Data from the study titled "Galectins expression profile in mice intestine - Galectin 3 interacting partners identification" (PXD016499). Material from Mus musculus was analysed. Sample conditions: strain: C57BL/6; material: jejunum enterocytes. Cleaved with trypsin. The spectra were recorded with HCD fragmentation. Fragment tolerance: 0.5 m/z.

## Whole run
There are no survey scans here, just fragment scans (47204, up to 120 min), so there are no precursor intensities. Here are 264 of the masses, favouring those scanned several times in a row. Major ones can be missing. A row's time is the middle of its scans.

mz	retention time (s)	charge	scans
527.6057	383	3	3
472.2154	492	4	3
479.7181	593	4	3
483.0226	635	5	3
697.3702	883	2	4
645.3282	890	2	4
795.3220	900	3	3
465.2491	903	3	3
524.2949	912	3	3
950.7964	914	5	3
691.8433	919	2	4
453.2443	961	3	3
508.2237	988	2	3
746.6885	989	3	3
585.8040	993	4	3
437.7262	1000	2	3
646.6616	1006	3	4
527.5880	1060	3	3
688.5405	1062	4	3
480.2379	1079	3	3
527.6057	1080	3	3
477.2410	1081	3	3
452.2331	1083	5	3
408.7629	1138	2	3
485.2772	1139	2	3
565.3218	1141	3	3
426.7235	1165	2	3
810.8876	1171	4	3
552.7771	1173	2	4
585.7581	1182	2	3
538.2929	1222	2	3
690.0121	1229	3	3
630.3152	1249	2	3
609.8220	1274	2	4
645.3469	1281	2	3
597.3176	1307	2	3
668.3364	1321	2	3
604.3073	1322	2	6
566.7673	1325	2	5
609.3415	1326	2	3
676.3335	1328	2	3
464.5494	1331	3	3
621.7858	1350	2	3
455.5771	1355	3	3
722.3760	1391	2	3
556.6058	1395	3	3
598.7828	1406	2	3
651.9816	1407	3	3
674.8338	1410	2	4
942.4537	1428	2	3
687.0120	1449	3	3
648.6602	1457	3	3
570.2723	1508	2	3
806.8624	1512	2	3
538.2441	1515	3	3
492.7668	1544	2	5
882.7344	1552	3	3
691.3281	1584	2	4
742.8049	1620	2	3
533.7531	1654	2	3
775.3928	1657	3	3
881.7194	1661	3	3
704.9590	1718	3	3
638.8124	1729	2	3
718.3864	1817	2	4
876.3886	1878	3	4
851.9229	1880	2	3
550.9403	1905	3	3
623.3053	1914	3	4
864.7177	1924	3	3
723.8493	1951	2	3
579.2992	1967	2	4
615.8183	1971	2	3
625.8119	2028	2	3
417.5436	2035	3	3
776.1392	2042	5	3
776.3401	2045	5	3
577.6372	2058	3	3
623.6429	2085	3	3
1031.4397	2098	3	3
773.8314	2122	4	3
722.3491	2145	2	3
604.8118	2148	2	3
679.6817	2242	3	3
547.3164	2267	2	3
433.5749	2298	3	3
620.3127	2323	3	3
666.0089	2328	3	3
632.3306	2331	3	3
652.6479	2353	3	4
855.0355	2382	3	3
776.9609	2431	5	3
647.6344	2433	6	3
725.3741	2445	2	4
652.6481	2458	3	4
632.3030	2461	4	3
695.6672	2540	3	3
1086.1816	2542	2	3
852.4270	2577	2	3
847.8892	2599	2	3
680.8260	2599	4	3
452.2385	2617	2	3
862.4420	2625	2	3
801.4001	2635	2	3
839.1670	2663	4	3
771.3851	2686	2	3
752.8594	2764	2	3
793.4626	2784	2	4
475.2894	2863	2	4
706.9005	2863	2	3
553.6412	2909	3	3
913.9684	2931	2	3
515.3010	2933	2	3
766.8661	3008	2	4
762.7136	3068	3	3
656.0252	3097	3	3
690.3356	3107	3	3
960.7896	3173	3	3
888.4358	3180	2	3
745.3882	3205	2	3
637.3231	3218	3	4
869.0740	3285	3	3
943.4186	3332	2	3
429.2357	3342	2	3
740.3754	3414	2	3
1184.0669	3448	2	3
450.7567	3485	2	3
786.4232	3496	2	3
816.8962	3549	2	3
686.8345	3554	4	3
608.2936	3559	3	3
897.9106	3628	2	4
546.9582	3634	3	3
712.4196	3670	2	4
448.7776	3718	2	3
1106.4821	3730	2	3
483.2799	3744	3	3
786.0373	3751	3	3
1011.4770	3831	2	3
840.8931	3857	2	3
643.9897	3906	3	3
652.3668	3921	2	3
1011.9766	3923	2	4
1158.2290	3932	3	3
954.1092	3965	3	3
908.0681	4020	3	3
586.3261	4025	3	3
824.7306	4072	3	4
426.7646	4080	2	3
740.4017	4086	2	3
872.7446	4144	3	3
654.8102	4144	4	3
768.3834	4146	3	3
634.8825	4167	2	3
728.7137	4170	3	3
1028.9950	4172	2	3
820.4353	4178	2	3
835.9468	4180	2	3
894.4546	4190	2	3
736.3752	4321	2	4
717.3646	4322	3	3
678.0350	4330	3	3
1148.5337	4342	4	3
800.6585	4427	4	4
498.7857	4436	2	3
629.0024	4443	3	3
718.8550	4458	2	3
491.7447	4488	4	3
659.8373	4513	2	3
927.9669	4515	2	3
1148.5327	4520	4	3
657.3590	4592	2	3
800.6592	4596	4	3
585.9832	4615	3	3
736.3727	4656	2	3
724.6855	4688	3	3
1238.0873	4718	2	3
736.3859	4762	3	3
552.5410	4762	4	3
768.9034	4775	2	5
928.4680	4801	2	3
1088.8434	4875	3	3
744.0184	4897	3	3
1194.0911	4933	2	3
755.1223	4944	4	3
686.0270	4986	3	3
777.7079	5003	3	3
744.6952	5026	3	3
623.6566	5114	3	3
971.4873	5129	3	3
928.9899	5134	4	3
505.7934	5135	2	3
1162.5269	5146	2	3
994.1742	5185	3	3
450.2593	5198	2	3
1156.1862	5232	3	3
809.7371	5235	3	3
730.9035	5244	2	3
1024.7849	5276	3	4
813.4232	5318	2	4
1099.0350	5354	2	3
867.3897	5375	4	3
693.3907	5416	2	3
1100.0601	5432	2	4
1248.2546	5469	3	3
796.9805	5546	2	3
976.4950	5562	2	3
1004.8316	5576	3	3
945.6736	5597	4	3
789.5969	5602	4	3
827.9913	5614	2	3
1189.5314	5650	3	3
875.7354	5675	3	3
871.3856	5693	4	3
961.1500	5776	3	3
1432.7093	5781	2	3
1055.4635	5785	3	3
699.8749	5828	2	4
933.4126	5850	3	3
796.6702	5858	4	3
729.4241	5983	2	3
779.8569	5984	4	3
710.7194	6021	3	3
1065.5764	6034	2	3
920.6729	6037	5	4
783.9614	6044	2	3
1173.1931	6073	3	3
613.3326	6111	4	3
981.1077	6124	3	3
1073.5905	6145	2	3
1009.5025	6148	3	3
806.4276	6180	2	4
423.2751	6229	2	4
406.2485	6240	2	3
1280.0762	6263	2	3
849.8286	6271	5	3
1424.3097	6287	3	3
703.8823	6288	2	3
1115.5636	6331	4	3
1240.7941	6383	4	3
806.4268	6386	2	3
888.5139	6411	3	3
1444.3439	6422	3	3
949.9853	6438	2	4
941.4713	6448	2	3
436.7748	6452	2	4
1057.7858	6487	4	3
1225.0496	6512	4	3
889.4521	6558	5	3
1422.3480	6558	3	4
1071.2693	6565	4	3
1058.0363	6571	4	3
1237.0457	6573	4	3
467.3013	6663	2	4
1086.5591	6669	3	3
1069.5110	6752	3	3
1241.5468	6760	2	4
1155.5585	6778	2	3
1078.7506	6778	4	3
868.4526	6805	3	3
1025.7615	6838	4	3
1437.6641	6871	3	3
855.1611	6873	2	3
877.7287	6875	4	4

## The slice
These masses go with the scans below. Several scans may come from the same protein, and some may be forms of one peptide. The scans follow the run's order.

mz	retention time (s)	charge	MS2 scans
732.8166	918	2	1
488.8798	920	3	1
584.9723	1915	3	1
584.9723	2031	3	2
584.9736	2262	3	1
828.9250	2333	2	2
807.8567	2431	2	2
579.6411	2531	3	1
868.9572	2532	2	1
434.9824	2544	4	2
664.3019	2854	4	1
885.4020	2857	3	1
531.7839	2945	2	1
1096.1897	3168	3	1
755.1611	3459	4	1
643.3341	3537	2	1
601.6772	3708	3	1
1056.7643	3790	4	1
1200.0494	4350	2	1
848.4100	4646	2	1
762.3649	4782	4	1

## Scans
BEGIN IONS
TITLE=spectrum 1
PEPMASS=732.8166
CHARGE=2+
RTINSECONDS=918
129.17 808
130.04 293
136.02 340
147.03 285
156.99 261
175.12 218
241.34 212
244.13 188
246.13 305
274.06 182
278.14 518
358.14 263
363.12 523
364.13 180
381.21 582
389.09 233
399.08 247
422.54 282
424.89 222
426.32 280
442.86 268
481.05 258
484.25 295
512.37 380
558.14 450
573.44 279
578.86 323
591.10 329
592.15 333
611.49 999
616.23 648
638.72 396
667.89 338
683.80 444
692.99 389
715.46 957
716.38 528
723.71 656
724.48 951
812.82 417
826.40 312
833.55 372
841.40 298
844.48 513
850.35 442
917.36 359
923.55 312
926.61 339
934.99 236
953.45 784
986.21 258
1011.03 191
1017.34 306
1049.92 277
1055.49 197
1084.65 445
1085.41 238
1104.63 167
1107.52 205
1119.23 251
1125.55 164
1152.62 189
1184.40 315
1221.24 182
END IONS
Ion assignments: 611.49: y11 2+, 129.17: y1-H2O, 953.45: y9, 723.71: prec-H2O 2+, 616.23: y6, 381.21: b3, 363.12: b3-H2O, 1084.65: y10, 850.35: y8, 512.37: b4, 246.13: y2, 484.25: a4, 147.03: y1, 358.14: y3-NH3, 244.13: b2
ID: ENHMCFSPGSEVK, 90%
From: Galectin-2 (Lgals2, Q9CQW5)

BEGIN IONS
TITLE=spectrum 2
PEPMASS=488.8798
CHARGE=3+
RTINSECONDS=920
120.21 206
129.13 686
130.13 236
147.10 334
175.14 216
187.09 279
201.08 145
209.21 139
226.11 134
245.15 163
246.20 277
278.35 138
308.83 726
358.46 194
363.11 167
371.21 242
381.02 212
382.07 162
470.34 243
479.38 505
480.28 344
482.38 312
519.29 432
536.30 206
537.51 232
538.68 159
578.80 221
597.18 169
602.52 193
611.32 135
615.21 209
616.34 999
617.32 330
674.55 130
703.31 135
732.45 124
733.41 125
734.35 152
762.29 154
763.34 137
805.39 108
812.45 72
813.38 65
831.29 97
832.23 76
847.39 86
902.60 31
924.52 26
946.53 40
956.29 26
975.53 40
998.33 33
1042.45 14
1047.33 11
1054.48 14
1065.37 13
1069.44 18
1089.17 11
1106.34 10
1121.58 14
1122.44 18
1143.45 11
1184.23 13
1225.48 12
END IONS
The same neutral mass as scan 1, at another charge and at about the same time. Shared peaks include scan 1's b3, y1, y2, y6 and y11 2+.
Ion assignments: 616.34: y6, 308.83: y6 2+, 129.13: y1-H2O, 519.29: y5, 147.10: y1, 617.32: y6 M+1, 246.20: y2, 381.02: b3, 615.21: b5, 120.21: F immonium, 602.52: y11-H2O 2+, 597.18: b5-H2O, 363.11: b3-H2O, 762.29: b6, 611.32: y11 2+, 703.31: y7, 226.11: b2-H2O, 831.29: b7-H2O, 946.53: b8
ID: ENHMCFSPGSEVK, 90%
From: Galectin-2 (Lgals2, Q9CQW5)

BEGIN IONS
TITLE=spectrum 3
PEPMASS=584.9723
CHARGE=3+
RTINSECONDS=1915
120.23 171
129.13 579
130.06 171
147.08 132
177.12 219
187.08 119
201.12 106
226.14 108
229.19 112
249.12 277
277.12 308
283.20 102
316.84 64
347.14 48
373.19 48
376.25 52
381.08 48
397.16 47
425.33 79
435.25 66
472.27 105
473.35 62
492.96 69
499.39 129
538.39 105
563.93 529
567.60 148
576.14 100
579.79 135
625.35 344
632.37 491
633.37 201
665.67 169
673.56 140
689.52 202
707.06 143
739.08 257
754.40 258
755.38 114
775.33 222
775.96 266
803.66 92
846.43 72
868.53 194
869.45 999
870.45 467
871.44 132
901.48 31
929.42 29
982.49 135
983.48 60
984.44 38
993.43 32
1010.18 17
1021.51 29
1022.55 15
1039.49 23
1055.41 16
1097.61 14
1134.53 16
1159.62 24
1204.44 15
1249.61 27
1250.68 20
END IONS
Ion assignments: 129.13: y1-H2O, 632.37: y6, 625.35: y11 2+, 277.12: b2, 249.12: a2, 739.08: y13 2+, 689.52: y12 2+, 633.37: y6 M+1, 120.23: F immonium, 567.60: y10 2+, 147.08: y1, 803.66: y14 2+, 846.43: b7, 316.84: y6 2+, 376.25: b3, 347.14: y3, 381.08: y7 2+, 993.43: b8, 1021.51: y9, 1249.61: y11, 1250.68: y11 M+1, 1134.53: y10, 1022.55: y9 M+1
ID: FEVKDLNM[+15.9949]KPGMSLK, 99%
From: Galectin-2 (Lgals2, Q9CQW5)

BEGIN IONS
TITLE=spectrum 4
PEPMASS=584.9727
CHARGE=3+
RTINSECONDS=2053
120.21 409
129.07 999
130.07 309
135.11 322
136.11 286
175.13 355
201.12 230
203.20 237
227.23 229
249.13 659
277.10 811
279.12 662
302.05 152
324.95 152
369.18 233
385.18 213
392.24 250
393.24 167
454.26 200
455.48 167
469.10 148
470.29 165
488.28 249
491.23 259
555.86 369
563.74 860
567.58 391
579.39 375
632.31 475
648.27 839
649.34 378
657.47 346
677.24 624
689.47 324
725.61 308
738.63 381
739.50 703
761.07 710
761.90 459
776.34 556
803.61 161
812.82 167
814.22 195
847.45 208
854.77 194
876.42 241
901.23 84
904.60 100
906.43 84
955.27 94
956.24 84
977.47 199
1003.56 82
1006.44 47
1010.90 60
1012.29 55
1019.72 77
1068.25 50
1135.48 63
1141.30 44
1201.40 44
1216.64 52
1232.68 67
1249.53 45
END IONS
The same precursor as scan 3, but 2 min later. A modification may sit on another residue here, which would move the fragments between the two sites. Recurring here: that scan's b2, y10 2+, y11, y12 2+ and y14 2+.
Ion assignments: 129.07: y1-H2O, 648.27: y6, 277.10: b2, 249.13: a2, 776.34: y7, 120.21: F immonium, 567.58: y10 2+, 738.63: y13 2+ or b13-H2O 2+, 649.34: y6 M+1, 689.47: y12 2+, 369.18: b9 3+, 454.26: y8 2+, 977.47: b8, 803.61: y14 2+, 324.95: y6 2+, 1232.68: y11-NH3, 1249.53: y11
ID: FEVKDLNMKPGM[+15.9949]SLK, 98%
From: Galectin-2 (Lgals2, Q9CQW5)

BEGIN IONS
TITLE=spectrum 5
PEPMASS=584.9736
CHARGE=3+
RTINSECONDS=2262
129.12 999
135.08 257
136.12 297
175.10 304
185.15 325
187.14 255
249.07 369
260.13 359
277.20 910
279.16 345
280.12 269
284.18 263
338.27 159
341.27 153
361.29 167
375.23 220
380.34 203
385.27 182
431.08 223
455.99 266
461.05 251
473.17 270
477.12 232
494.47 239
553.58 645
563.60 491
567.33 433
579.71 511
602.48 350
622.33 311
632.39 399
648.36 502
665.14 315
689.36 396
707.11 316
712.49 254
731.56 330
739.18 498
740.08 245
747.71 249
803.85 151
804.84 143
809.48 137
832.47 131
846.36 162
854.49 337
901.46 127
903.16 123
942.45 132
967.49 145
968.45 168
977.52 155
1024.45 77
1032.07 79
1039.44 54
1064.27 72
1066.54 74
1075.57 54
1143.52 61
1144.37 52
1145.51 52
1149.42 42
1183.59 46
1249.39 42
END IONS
The same precursor as scan 4, but 3 min later. Recurring here: that scan's b2, b8, y6 and y12 2+.
Ion assignments: 129.12: y1-H2O, 277.20: b2, 553.58: b9 2+, 648.36: y6, 739.18: y13 2+, 689.36: y12 2+, 249.07: a2, 260.13: y2, 747.71: b13 2+, 494.47: y4, 846.36: b7, 977.52: b8, 341.27: y9 3+, 803.85: b14 2+ or y14 2+
ID: FEVKDLNMKPGM[+15.9949]SLK, 80%; or FEVKDLNM[+15.9949]KPGMSLK, 15%
From: Galectin-2 (Lgals2, Q9CQW5)

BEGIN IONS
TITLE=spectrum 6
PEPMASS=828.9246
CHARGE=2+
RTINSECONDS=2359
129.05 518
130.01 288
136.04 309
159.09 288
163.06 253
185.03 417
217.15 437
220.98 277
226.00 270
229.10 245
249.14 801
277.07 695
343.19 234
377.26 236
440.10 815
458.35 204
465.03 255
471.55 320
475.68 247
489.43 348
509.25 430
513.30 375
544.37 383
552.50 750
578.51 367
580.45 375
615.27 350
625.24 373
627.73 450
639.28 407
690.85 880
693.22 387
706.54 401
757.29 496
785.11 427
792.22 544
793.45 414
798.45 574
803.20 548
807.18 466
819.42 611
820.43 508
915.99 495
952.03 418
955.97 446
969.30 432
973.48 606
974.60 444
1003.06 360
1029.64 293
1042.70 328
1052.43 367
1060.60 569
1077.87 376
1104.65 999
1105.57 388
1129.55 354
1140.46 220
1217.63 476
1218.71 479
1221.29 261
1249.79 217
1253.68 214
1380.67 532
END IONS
Ion assignments: 1104.65: y9, 690.85: y11 2+, 440.10: b3, 249.14: a2, 277.07: b2, 973.48: y8, 803.20: y6, 1380.67: y11, 129.05: y1-H2O, 1217.63: y10, 974.60: y8 M+1, 1105.57: y9 M+1, 1249.79: b10-H2O
ID: YIYIMGIQERNEK, 99%
From: NAD-dependent malic enzyme, mitochondrial (Me2, Q99KE1)

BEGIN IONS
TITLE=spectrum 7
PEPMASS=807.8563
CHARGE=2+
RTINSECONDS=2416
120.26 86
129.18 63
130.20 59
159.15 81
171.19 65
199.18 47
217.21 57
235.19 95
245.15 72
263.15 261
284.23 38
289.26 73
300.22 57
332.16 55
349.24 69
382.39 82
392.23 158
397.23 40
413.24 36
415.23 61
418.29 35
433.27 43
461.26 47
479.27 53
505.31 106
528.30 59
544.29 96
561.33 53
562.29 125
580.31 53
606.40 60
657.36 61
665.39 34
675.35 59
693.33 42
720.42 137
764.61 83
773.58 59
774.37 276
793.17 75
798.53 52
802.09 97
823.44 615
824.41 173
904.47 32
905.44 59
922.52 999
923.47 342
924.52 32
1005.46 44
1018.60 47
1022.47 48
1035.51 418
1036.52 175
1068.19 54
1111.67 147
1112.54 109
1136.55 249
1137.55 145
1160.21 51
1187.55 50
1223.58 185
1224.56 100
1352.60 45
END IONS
Ion assignments: 922.52: y9, 823.44: y8, 1035.51: y10, 923.47: y9 M+1, 774.37: b7-H2O, 263.15: b2, 1136.55: y11, 1223.58: y12, 1036.52: y10 M+1, 824.41: y8 M+1, 392.23: b3, 1137.55: y11 M+1, 720.42: y7, 562.29: b5-H2O, 505.31: y5, 1224.56: y12 M+1, 235.19: a2, 289.26: y3, 245.15: b2-H2O, 606.40: y6, 905.44: y9-NH3, 675.35: b6-H2O, 580.31: b5, 479.27: b4, 461.26: b4-H2O, 1018.60: y10-NH3, 1352.60: y13, 693.33: b6, 418.29: y4, 665.39: a6, 904.47: y9-H2O
ID: FDESTIVCNTSEGGR, 90%
From: Galectin-2 (Lgals2, Q9CQW5)

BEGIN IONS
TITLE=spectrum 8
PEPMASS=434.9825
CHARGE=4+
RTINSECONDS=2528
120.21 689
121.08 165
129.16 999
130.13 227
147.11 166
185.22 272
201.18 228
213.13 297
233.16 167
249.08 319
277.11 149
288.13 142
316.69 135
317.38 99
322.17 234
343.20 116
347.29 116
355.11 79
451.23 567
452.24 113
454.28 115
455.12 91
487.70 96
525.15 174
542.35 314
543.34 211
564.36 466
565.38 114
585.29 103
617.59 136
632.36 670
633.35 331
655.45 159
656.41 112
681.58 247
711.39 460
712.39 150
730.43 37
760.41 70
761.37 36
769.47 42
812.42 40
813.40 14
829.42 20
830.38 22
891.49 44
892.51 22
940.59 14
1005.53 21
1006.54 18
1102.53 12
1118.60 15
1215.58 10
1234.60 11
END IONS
Against scan 3, this peptide measures about 15.99 Da lighter. Shared peaks include scan 3's b2, y1, y3, y6 and y6 2+. Shifted by that mass, divided by the ion's charge: that scan's y9 to 1005.53, y10 to 1118.60, y11 2+ to 617.59, y12 2+ to 681.58.
Ion assignments: 129.16: y1-H2O, 120.21: F immonium, 632.36: y6, 633.35: y6 M+1, 249.08: a2, 681.58: y12 2+, 147.11: y1, 277.11: b2, 617.59: y11 2+, 316.69: y6 2+, 347.29: y3, 760.41: y7, 891.49: y8, 730.43: b13-H2O 2+, 761.37: y7 M+1, 892.51: y8 M+1, 1005.53: y9, 829.42: b7-NH3, 1118.60: y10
ID: FEVKDLNMKPGMSLK, 99%
From: Galectin-2 (Lgals2, Q9CQW5)

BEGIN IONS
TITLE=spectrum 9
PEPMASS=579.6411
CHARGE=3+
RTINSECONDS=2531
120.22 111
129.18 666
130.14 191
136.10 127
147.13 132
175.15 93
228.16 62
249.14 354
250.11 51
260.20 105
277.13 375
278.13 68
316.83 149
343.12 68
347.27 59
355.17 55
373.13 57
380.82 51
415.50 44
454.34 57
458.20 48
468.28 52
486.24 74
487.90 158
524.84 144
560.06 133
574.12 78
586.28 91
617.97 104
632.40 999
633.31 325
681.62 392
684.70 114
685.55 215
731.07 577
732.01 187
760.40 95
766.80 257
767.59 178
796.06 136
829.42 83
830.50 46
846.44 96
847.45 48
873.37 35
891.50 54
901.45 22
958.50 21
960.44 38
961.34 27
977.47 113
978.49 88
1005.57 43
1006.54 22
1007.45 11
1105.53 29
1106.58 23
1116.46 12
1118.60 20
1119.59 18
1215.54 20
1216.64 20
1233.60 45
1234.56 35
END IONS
Same neutral mass as scan 8, at another charge and at about the same time. Shared peaks include scan 8's y3, y6, y6 2+, y7, y8, y9, y10 and y12 2+.
Ion assignments: 632.40: y6, 129.18: y1-H2O, 731.07: y13 2+, 681.62: y12 2+, 277.13: b2, 249.14: a2, 633.31: y6 M+1, 316.83: y6 2+, 796.06: b14 2+, 560.06: y10 2+, 147.13: y1, 977.47: b8, 260.20: y2, 846.44: b7, 760.40: y7, 978.49: b8 M+1, 829.42: b7-NH3, 486.24: b4-H2O, 347.27: y3, 891.50: y8, 380.82: y7 2+, 847.45: b7 M+1, 830.50: b7-NH3 M+1, 1233.60: y11, 1005.57: y9, 960.44: b8-NH3, 1234.56: y11 M+1, 1105.53: b9, 961.34: b8-NH3 M+1, 1106.58: b9 M+1, 1006.54: y9 M+1, 1118.60: y10, 1119.59: y10 M+1
ID: FEVKDLNMKPGMSLK, 99%
From: Galectin-2 (Lgals2, Q9CQW5)

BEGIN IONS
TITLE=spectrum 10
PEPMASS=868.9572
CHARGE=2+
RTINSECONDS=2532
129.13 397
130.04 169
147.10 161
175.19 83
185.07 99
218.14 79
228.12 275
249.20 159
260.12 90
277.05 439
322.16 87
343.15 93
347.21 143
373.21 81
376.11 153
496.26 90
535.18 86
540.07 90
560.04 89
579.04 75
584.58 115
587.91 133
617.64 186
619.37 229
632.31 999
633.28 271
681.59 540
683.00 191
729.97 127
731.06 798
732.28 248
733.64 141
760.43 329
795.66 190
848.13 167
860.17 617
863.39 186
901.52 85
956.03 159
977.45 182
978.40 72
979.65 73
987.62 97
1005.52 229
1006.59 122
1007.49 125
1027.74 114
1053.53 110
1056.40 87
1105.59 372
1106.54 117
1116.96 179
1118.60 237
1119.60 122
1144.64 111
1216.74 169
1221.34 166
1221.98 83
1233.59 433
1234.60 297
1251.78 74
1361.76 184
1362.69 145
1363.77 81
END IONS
The same neutral mass as scan 8, at another charge and at about the same time. Shared peaks include scan 8's b2, y1, y3, y6, y7, y9, y10 and y12 2+.
Ion assignments: 632.31: y6, 731.06: y13 2+, 860.17: prec-H2O 2+, 681.59: y12 2+, 277.05: b2, 1233.59: y11, 129.13: y1-H2O, 1105.59: b9, 760.43: y7, 1234.60: y11 M+1, 633.28: y6 M+1, 1118.60: y10, 619.37: b5, 1005.52: y9, 795.66: y14 2+, 1361.76: y12, 977.45: b8, 147.10: y1, 249.20: a2, 376.11: b3, 1362.69: y12 M+1, 347.21: y3, 1006.59: y9 M+1, 1119.60: y10 M+1, 1106.54: b9 M+1, 260.12: y2, 560.04: y10 2+, 535.18: y5, 978.40: b8 M+1
ID: FEVKDLNMKPGMSLK, 99%
From: Galectin-2 (Lgals2, Q9CQW5)

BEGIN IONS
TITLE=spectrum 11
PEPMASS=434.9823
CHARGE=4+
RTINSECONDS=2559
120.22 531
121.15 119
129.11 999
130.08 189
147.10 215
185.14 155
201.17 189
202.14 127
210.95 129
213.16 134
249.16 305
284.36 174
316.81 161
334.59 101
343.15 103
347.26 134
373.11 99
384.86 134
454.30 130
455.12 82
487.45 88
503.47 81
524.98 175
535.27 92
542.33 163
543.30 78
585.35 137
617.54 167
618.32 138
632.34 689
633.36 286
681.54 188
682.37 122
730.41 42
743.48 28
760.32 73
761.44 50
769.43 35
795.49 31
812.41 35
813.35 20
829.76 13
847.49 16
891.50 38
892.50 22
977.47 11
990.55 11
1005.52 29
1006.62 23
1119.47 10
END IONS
The same neutral mass as scan 10, at another charge and at about the same time. Shared peaks include that scan's y1, y3, y5, y6, y7, y9, y12 2+ and y14 2+.
Ion assignments: 129.11: y1-H2O, 632.34: y6, 120.22: F immonium, 249.16: a2, 633.36: y6 M+1, 147.10: y1, 681.54: y12 2+, 617.54: y11 2+, 316.81: y6 2+, 347.26: y3, 535.27: y5, 503.47: y9 2+, 760.32: y7, 730.41: b13-H2O 2+, 891.50: y8, 795.49: y14 2+, 1005.52: y9, 743.48: y7-NH3, 1006.62: y9 M+1, 892.50: y8 M+1, 977.47: b8
ID: FEVKDLNMKPGMSLK, 99%
From: Galectin-2 (Lgals2, Q9CQW5)

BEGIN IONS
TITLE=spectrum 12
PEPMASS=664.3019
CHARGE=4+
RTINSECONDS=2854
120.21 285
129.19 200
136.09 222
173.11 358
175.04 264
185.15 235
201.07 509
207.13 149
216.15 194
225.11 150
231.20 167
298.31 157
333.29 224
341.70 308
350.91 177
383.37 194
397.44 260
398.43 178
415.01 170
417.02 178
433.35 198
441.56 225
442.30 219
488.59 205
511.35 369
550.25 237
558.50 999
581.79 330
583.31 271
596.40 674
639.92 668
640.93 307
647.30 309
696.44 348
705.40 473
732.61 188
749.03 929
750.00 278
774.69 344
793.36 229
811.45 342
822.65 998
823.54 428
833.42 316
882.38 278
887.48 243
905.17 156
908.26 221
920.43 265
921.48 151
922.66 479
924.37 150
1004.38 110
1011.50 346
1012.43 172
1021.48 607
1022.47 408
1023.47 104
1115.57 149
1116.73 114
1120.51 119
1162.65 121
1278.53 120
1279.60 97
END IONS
Ion assignments: 822.65: y15 2+, 749.03: y14 2+, 596.40: b5, 639.92: y12 2+, 1021.48: y9, 922.66: y17 2+, 705.40: y13 2+, 1022.47: y9 M+1, 511.35: y9 2+, 696.44: y6, 1011.50: b9, 811.45: b7, 833.42: y7, 120.21: F immonium, 882.38: b8, 583.31: y5, 920.43: y8, 175.04: y1, 793.36: b7-H2O, 136.09: Y immonium, 732.61: b13 2+, 1012.43: b9 M+1, 921.48: y8 M+1, 225.11: b2, 207.13: b2-H2O, 1278.53: y12, 1120.51: y10, 1279.60: y12 M+1
ID: SHDQQSQAEFSMSAVTSHLSGTYR, 99%
From: Paired immunoglobulin-like receptor B (Pirb, P97484)

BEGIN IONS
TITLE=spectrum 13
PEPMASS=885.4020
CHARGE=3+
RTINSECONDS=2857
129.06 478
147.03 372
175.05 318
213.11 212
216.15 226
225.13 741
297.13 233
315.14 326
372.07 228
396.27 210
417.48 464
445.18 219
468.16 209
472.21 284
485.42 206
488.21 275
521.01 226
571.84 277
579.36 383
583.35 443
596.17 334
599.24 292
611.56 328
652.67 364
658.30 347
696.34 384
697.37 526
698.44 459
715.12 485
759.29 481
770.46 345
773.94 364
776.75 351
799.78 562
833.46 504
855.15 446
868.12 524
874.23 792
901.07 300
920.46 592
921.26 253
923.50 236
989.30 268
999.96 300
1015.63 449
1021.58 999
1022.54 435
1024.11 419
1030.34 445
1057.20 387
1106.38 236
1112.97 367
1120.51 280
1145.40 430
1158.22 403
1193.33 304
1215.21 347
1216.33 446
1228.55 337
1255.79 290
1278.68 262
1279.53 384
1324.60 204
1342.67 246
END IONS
Same neutral mass as scan 12, in a different charge state and at about the same time. Recurring here: that scan's y1, y5, y6, y7, y8, y9, y10 and y12.
Ion assignments: 1021.58: y9, 225.13: b2, 920.46: y8, 868.12: b16 2+, 833.46: y7, 417.48: y7 2+, 1030.34: y19 2+, 583.35: y5, 1022.54: y9 M+1, 1158.22: y21 2+, 696.34: y6, 658.30: y18 3+, 1228.55: b11-NH3, 175.05: y1, 1120.51: y10, 1278.68: y12, 921.26: y8 M+1, 468.16: b4
ID: SHDQQSQAEFSMSAVTSHLSGTYR, 99%
From: Paired immunoglobulin-like receptor B (Pirb, P97484)

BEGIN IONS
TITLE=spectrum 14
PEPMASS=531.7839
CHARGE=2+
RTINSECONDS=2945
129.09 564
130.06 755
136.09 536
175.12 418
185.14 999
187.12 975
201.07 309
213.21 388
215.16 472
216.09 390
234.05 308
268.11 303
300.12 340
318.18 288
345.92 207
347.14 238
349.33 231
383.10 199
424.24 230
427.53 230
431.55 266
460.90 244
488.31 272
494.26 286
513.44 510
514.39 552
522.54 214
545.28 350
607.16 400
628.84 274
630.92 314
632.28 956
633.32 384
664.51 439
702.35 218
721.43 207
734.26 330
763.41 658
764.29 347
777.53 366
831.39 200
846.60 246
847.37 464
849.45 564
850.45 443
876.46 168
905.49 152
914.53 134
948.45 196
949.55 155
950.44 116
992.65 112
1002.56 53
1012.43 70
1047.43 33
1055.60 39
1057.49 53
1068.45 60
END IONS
Ion assignments: 187.12: b2, 632.28: y6, 763.41: y7, 175.12: y1, 633.32: y6 M+1, 545.28: y5, 764.29: y7 M+1, 300.12: b3, 876.46: y8
ID: EGIMSAVSLR, 98%
From: Inositol polyphosphate 5-phosphatase K (Inpp5k, Q8C5L6)

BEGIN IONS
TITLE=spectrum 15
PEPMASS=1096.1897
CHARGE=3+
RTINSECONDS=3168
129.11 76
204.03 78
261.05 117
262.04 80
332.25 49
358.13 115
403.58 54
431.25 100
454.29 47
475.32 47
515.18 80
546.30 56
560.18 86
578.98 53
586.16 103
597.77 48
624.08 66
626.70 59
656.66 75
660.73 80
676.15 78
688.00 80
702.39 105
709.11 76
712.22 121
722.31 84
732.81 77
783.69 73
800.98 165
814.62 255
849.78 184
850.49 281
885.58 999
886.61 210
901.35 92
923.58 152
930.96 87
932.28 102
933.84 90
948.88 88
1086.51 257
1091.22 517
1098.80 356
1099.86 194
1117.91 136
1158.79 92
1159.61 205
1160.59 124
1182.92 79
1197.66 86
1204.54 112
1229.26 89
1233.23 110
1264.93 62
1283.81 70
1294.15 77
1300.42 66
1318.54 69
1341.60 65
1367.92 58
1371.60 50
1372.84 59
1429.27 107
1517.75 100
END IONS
Ion assignments: 885.58: b17 2+, 1091.22: y10, 1098.80: b21 2+, 814.62: b15 2+, 1159.61: b11, 849.78: b16 2+, 923.58: y8, 1160.59: b11 M+1, 261.05: y2, 358.13: a4, 1204.54: y11, 1233.23: b24 2+, 586.16: b6, 1517.75: y14, 431.25: y4, 901.35: y25 3+, 933.84: b18 2+, 1182.92: b23 2+, 732.81: b21 3+, 129.11: y1-H2O
ID: GRTASIDSNQEPYAHAAPESIPATFEDAVNK, 90%
From: NAD-dependent malic enzyme, mitochondrial (Me2, Q99KE1)

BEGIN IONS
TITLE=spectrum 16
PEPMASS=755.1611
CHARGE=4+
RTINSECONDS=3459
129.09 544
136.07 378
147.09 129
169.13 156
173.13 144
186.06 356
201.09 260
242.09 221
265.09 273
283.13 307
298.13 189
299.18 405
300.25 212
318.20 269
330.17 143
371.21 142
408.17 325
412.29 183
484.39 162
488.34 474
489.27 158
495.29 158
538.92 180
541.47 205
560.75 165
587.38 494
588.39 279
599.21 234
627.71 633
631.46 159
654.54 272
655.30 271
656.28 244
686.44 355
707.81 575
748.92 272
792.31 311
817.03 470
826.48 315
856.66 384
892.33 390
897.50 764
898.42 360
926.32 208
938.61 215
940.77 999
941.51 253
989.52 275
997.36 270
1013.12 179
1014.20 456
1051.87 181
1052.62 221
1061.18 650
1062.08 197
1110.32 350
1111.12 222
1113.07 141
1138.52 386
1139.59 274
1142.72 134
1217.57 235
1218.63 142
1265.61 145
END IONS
Ion assignments: 940.77: y19 2+, 897.50: b8, 1061.18: y22 2+, 627.71: y19 3+, 707.81: y22 3+, 129.09: y1-H2O, 587.38: y6, 488.34: y5, 299.18: b3, 892.33: y18 2+, 1138.52: b11, 856.66: y17 2+, 898.42: b8 M+1, 186.06: b2, 686.44: y7, 1110.32: b22 2+, 792.31: y16 2+, 1139.59: b11 M+1, 318.20: y3, 1217.57: b12-H2O, 938.61: b19 2+, 412.29: b4, 489.27: y5 M+1, 169.13: b2-NH3, 1265.61: b25 2+, 1142.72: y11, 147.09: y1
ID: GQIIKDIEPGSPAEAAGLKNNDLVVAVNGK, 99%
From: Na(+)/H(+) exchange regulatory cofactor NHE-RF3 (Pdzk1, Q9JIL4)

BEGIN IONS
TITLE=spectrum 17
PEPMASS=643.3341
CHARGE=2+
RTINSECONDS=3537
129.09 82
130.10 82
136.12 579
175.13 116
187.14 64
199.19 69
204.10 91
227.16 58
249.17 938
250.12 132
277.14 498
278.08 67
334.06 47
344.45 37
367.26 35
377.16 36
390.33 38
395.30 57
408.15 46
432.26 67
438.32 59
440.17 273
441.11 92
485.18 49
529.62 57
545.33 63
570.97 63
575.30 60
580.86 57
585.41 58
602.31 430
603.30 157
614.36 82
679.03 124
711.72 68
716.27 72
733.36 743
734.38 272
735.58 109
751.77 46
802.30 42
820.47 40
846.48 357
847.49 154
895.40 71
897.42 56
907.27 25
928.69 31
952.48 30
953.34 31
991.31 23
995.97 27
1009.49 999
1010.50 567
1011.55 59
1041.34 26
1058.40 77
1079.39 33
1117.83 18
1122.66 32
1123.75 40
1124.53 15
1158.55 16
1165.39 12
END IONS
Relative to scan 6, this peptide measures about 371.18 Da lighter. Shared peaks include that scan's b2 and b3. Shifted by that mass: that scan's y6 to 432.26 (y3 here), y8 to 602.31 (y5 here), y9 to 733.36 (y6 here), y10 to 846.48 (y7 here), y11 to 1009.49 (y8 here).
Ion assignments: 1009.49: y8, 249.17: a2, 733.36: y6, 1010.50: y8 M+1, 277.14: b2, 602.31: y5, 846.48: y7, 440.17: b3, 734.38: y6 M+1, 603.30: y5 M+1, 847.49: y7 M+1, 175.13: y1, 441.11: b3 M+1, 716.27: y6-NH3, 432.26: y3, 545.33: y4, 367.26: y6 2+, 1122.66: y9
ID: YIYIMGIQER, 99%
From: NAD-dependent malic enzyme, mitochondrial (Me2, Q99KE1)

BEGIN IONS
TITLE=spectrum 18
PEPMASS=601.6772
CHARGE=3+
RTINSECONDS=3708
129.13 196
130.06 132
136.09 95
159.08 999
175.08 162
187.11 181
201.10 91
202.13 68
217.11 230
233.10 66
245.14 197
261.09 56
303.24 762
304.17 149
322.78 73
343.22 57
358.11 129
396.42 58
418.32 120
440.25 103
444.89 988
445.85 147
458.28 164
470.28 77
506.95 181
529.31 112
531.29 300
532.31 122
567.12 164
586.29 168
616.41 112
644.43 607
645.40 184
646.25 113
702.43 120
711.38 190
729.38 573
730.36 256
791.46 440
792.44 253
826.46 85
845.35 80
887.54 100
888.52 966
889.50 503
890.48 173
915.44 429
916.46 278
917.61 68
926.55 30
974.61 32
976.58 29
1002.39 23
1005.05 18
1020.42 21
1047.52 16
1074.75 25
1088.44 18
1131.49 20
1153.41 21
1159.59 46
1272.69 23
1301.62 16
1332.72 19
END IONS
Ion assignments: 444.89: y7 2+, 888.52: y7, 303.24: y2, 644.43: y5, 729.38: b7, 889.50: y7 M+1, 791.46: y6, 915.44: b8, 531.29: y4, 916.46: b8 M+1, 730.36: b7 M+1, 792.44: y6 M+1, 711.38: b7-H2O, 645.40: y5 M+1, 506.95: b9 2+, 458.28: b8 2+, 175.08: y1, 532.31: y4 M+1, 702.43: y11 2+, 418.32: y3, 616.41: b6, 529.31: b5, 322.78: y5 2+, 396.42: y6 2+, 1159.59: b10, 1074.75: y8, 1272.69: b11
ID: TGIKESLWPFLIDKR, 99%
From: Methionine adenosyltransferase 2 subunit beta (Mat2b, Q99LB6)

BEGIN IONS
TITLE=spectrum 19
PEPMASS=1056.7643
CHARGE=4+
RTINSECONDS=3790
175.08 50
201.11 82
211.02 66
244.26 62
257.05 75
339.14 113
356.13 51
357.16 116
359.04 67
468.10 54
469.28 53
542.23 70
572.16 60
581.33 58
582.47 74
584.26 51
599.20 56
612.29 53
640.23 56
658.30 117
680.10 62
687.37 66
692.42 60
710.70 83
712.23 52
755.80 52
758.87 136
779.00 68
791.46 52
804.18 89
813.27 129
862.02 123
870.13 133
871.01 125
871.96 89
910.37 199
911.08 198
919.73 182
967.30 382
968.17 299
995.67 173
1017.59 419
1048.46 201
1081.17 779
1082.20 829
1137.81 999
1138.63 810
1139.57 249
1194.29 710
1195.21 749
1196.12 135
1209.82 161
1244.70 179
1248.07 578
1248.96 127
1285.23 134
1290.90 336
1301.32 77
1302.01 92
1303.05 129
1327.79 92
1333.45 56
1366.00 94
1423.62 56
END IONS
Ion assignments: 1137.81: y19 2+, 1081.17: y18 2+, 1194.29: y20 2+, 967.30: y16 2+ or b19-H2O 2+, 1048.46: y27 3+, 911.08: y23 3+, 919.73: b18 2+, 758.87: y19 3+, 870.13: b17 2+, 658.30: y5, 357.16: b3, 339.14: b3-H2O, 1366.00: y23 2+ or y37 3+, 710.70: y11 2+, 201.11: a2, 1301.32: y22 2+, 542.23: b5, 211.02: b2-H2O, 581.33: b6-H2O, 599.20: b6, 468.10: b4-NH3, 175.08: y1
ID: EVQQGGPADKAGLENEDVIIEVNGENVQEEPYDRVVER, 90%
From: Na(+)/H(+) exchange regulatory cofactor NHE-RF3 (Pdzk1, Q9JIL4)

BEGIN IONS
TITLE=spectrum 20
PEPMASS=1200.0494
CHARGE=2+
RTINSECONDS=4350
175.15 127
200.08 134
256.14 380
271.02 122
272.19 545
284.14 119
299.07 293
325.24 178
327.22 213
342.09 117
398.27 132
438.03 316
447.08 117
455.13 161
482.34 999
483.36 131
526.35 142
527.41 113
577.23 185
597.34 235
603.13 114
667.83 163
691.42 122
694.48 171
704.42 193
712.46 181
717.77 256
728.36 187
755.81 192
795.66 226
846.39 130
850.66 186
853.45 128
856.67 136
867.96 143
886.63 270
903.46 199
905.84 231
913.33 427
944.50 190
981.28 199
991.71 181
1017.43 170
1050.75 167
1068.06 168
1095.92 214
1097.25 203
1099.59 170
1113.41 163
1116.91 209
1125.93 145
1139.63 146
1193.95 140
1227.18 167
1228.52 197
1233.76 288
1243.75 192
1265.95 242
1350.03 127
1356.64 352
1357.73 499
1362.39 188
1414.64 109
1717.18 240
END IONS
Ion assignments: 482.34: y4, 272.19: y2, 913.33: y8, 256.14: b3, 1356.64: y11, 597.34: y5 or b7, 327.22: b4, 944.50: b10, 728.36: y12 2+, 712.46: y6 or b8, 1099.59: y9, 455.13: b5, 526.35: b6, 483.36: y4 M+1, 175.15: y1
ID: AALAQAADCEVEQWNSDDPIPR, 90%
From: Glyoxylate reductase/hydroxypyruvate reductase (Grhpr, Q91Z53)

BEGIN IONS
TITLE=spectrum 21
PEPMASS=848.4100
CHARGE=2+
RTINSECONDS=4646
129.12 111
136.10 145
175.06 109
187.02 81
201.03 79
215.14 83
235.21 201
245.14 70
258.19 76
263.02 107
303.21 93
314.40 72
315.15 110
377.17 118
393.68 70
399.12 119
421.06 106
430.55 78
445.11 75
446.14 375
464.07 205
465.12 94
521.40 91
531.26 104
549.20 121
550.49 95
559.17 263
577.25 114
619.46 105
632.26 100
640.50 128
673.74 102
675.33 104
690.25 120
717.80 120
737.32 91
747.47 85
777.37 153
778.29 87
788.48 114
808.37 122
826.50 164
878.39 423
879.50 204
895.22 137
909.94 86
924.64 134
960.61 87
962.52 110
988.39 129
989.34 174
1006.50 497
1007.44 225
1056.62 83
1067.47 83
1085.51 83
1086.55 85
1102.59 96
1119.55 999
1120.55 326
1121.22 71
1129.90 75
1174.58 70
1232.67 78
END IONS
Ion assignments: 1119.55: y10, 1006.50: y9, 878.39: y8, 446.14: b4-H2O, 1120.55: y10 M+1, 559.17: b5-H2O, 1007.44: y9 M+1, 464.07: b4, 879.50: y8 M+1, 235.21: a2, 777.37: y7, 549.20: a5, 690.25: b6, 377.17: b3, 577.25: b5, 175.06: y1, 263.02: b2, 303.21: y2, 778.29: y7 M+1, 1232.67: y11, 245.14: b2-H2O
ID: DFNSIIQTCSGNIQR, 90%
From: Syntaxin-12 (Stx12, Q9ER00)

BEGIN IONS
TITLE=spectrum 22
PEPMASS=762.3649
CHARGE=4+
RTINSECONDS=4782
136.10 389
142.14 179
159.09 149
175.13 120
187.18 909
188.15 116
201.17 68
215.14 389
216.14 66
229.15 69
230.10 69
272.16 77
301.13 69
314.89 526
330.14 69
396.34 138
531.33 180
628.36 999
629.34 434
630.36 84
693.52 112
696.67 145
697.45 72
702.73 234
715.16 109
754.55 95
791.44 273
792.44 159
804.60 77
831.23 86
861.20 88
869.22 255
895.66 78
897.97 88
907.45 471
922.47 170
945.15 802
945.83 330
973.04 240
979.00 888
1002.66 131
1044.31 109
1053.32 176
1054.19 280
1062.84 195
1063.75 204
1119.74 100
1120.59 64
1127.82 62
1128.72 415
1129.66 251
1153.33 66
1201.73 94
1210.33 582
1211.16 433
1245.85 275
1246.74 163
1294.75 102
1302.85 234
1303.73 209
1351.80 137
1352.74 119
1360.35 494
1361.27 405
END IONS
Ion assignments: 187.18: y3 2+, 136.10: Y immonium, 1063.75: y18 2+, 175.13: y1, 272.16: y2, 201.17: b2, 1127.82: y19 2+
ID: TVLSLDYEETHAFHFTVQVHDM[+15.9949]GTPR, 90%
From: FAT atypical cadherin 1 (Fat1, A0A1L1SQU7)

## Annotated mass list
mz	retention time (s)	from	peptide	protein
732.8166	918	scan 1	ENHMCFSPGSEVK	Lgals2
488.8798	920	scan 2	ENHMCFSPGSEVK	Lgals2
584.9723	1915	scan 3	FEVKDLNM[+15.9949]KPGMSLK	Lgals2
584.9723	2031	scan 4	FEVKDLNMKPGM[+15.9949]SLK	Lgals2
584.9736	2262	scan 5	FEVKDLNMKPGM[+15.9949]SLK (site uncertain)	Lgals2
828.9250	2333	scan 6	YIYIMGIQERNEK	Me2
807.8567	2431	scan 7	FDESTIVCNTSEGGR	Lgals2
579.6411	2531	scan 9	FEVKDLNMKPGMSLK	Lgals2
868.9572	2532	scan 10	FEVKDLNMKPGMSLK	Lgals2
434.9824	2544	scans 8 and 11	FEVKDLNMKPGMSLK	Lgals2
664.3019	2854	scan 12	SHDQQSQAEFSMSAVTSHLSGTYR	Pirb
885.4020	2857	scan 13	SHDQQSQAEFSMSAVTSHLSGTYR	Pirb
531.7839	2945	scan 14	EGIMSAVSLR	Inpp5k
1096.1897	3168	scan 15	GRTASIDSNQEPYAHAAPESIPATFEDAVNK	Me2
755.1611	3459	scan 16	GQIIKDIEPGSPAEAAGLKNNDLVVAVNGK	Pdzk1
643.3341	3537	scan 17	YIYIMGIQER	Me2
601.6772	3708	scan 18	TGIKESLWPFLIDKR	Mat2b
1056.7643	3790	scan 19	EVQQGGPADKAGLENEDVIIEVNGENVQEEPYDRVVER	Pdzk1
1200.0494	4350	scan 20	AALAQAADCEVEQWNSDDPIPR	Grhpr
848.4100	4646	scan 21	DFNSIIQTCSGNIQR	Stx12
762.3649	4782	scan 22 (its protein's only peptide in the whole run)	TVLSLDYEETHAFHFTVQVHDM[+15.9949]GTPR	Fat1 (rests on one peptide)

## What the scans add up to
- Scans 1, 2, 3, 4, 5, 7, 8, 9, 10 and 11: 3 peptides of Galectin-2 (Lgals2, Q9CQW5). These scans cover residues 5-19, 50-64 and 71-83 of its 130 residues.
- Scans 6, 15 and 17: 3 peptides of NAD-dependent malic enzyme, mitochondrial (Me2, Q99KE1). These scans cover residues 82-94 and 353-383 of its 589 residues.
- Scans 16 and 19: 2 peptides of Na(+)/H(+) exchange regulatory cofactor NHE-RF3 (Pdzk1, Q9JIL4). These scans cover residues 265-294 and 405-442 of its 519 residues.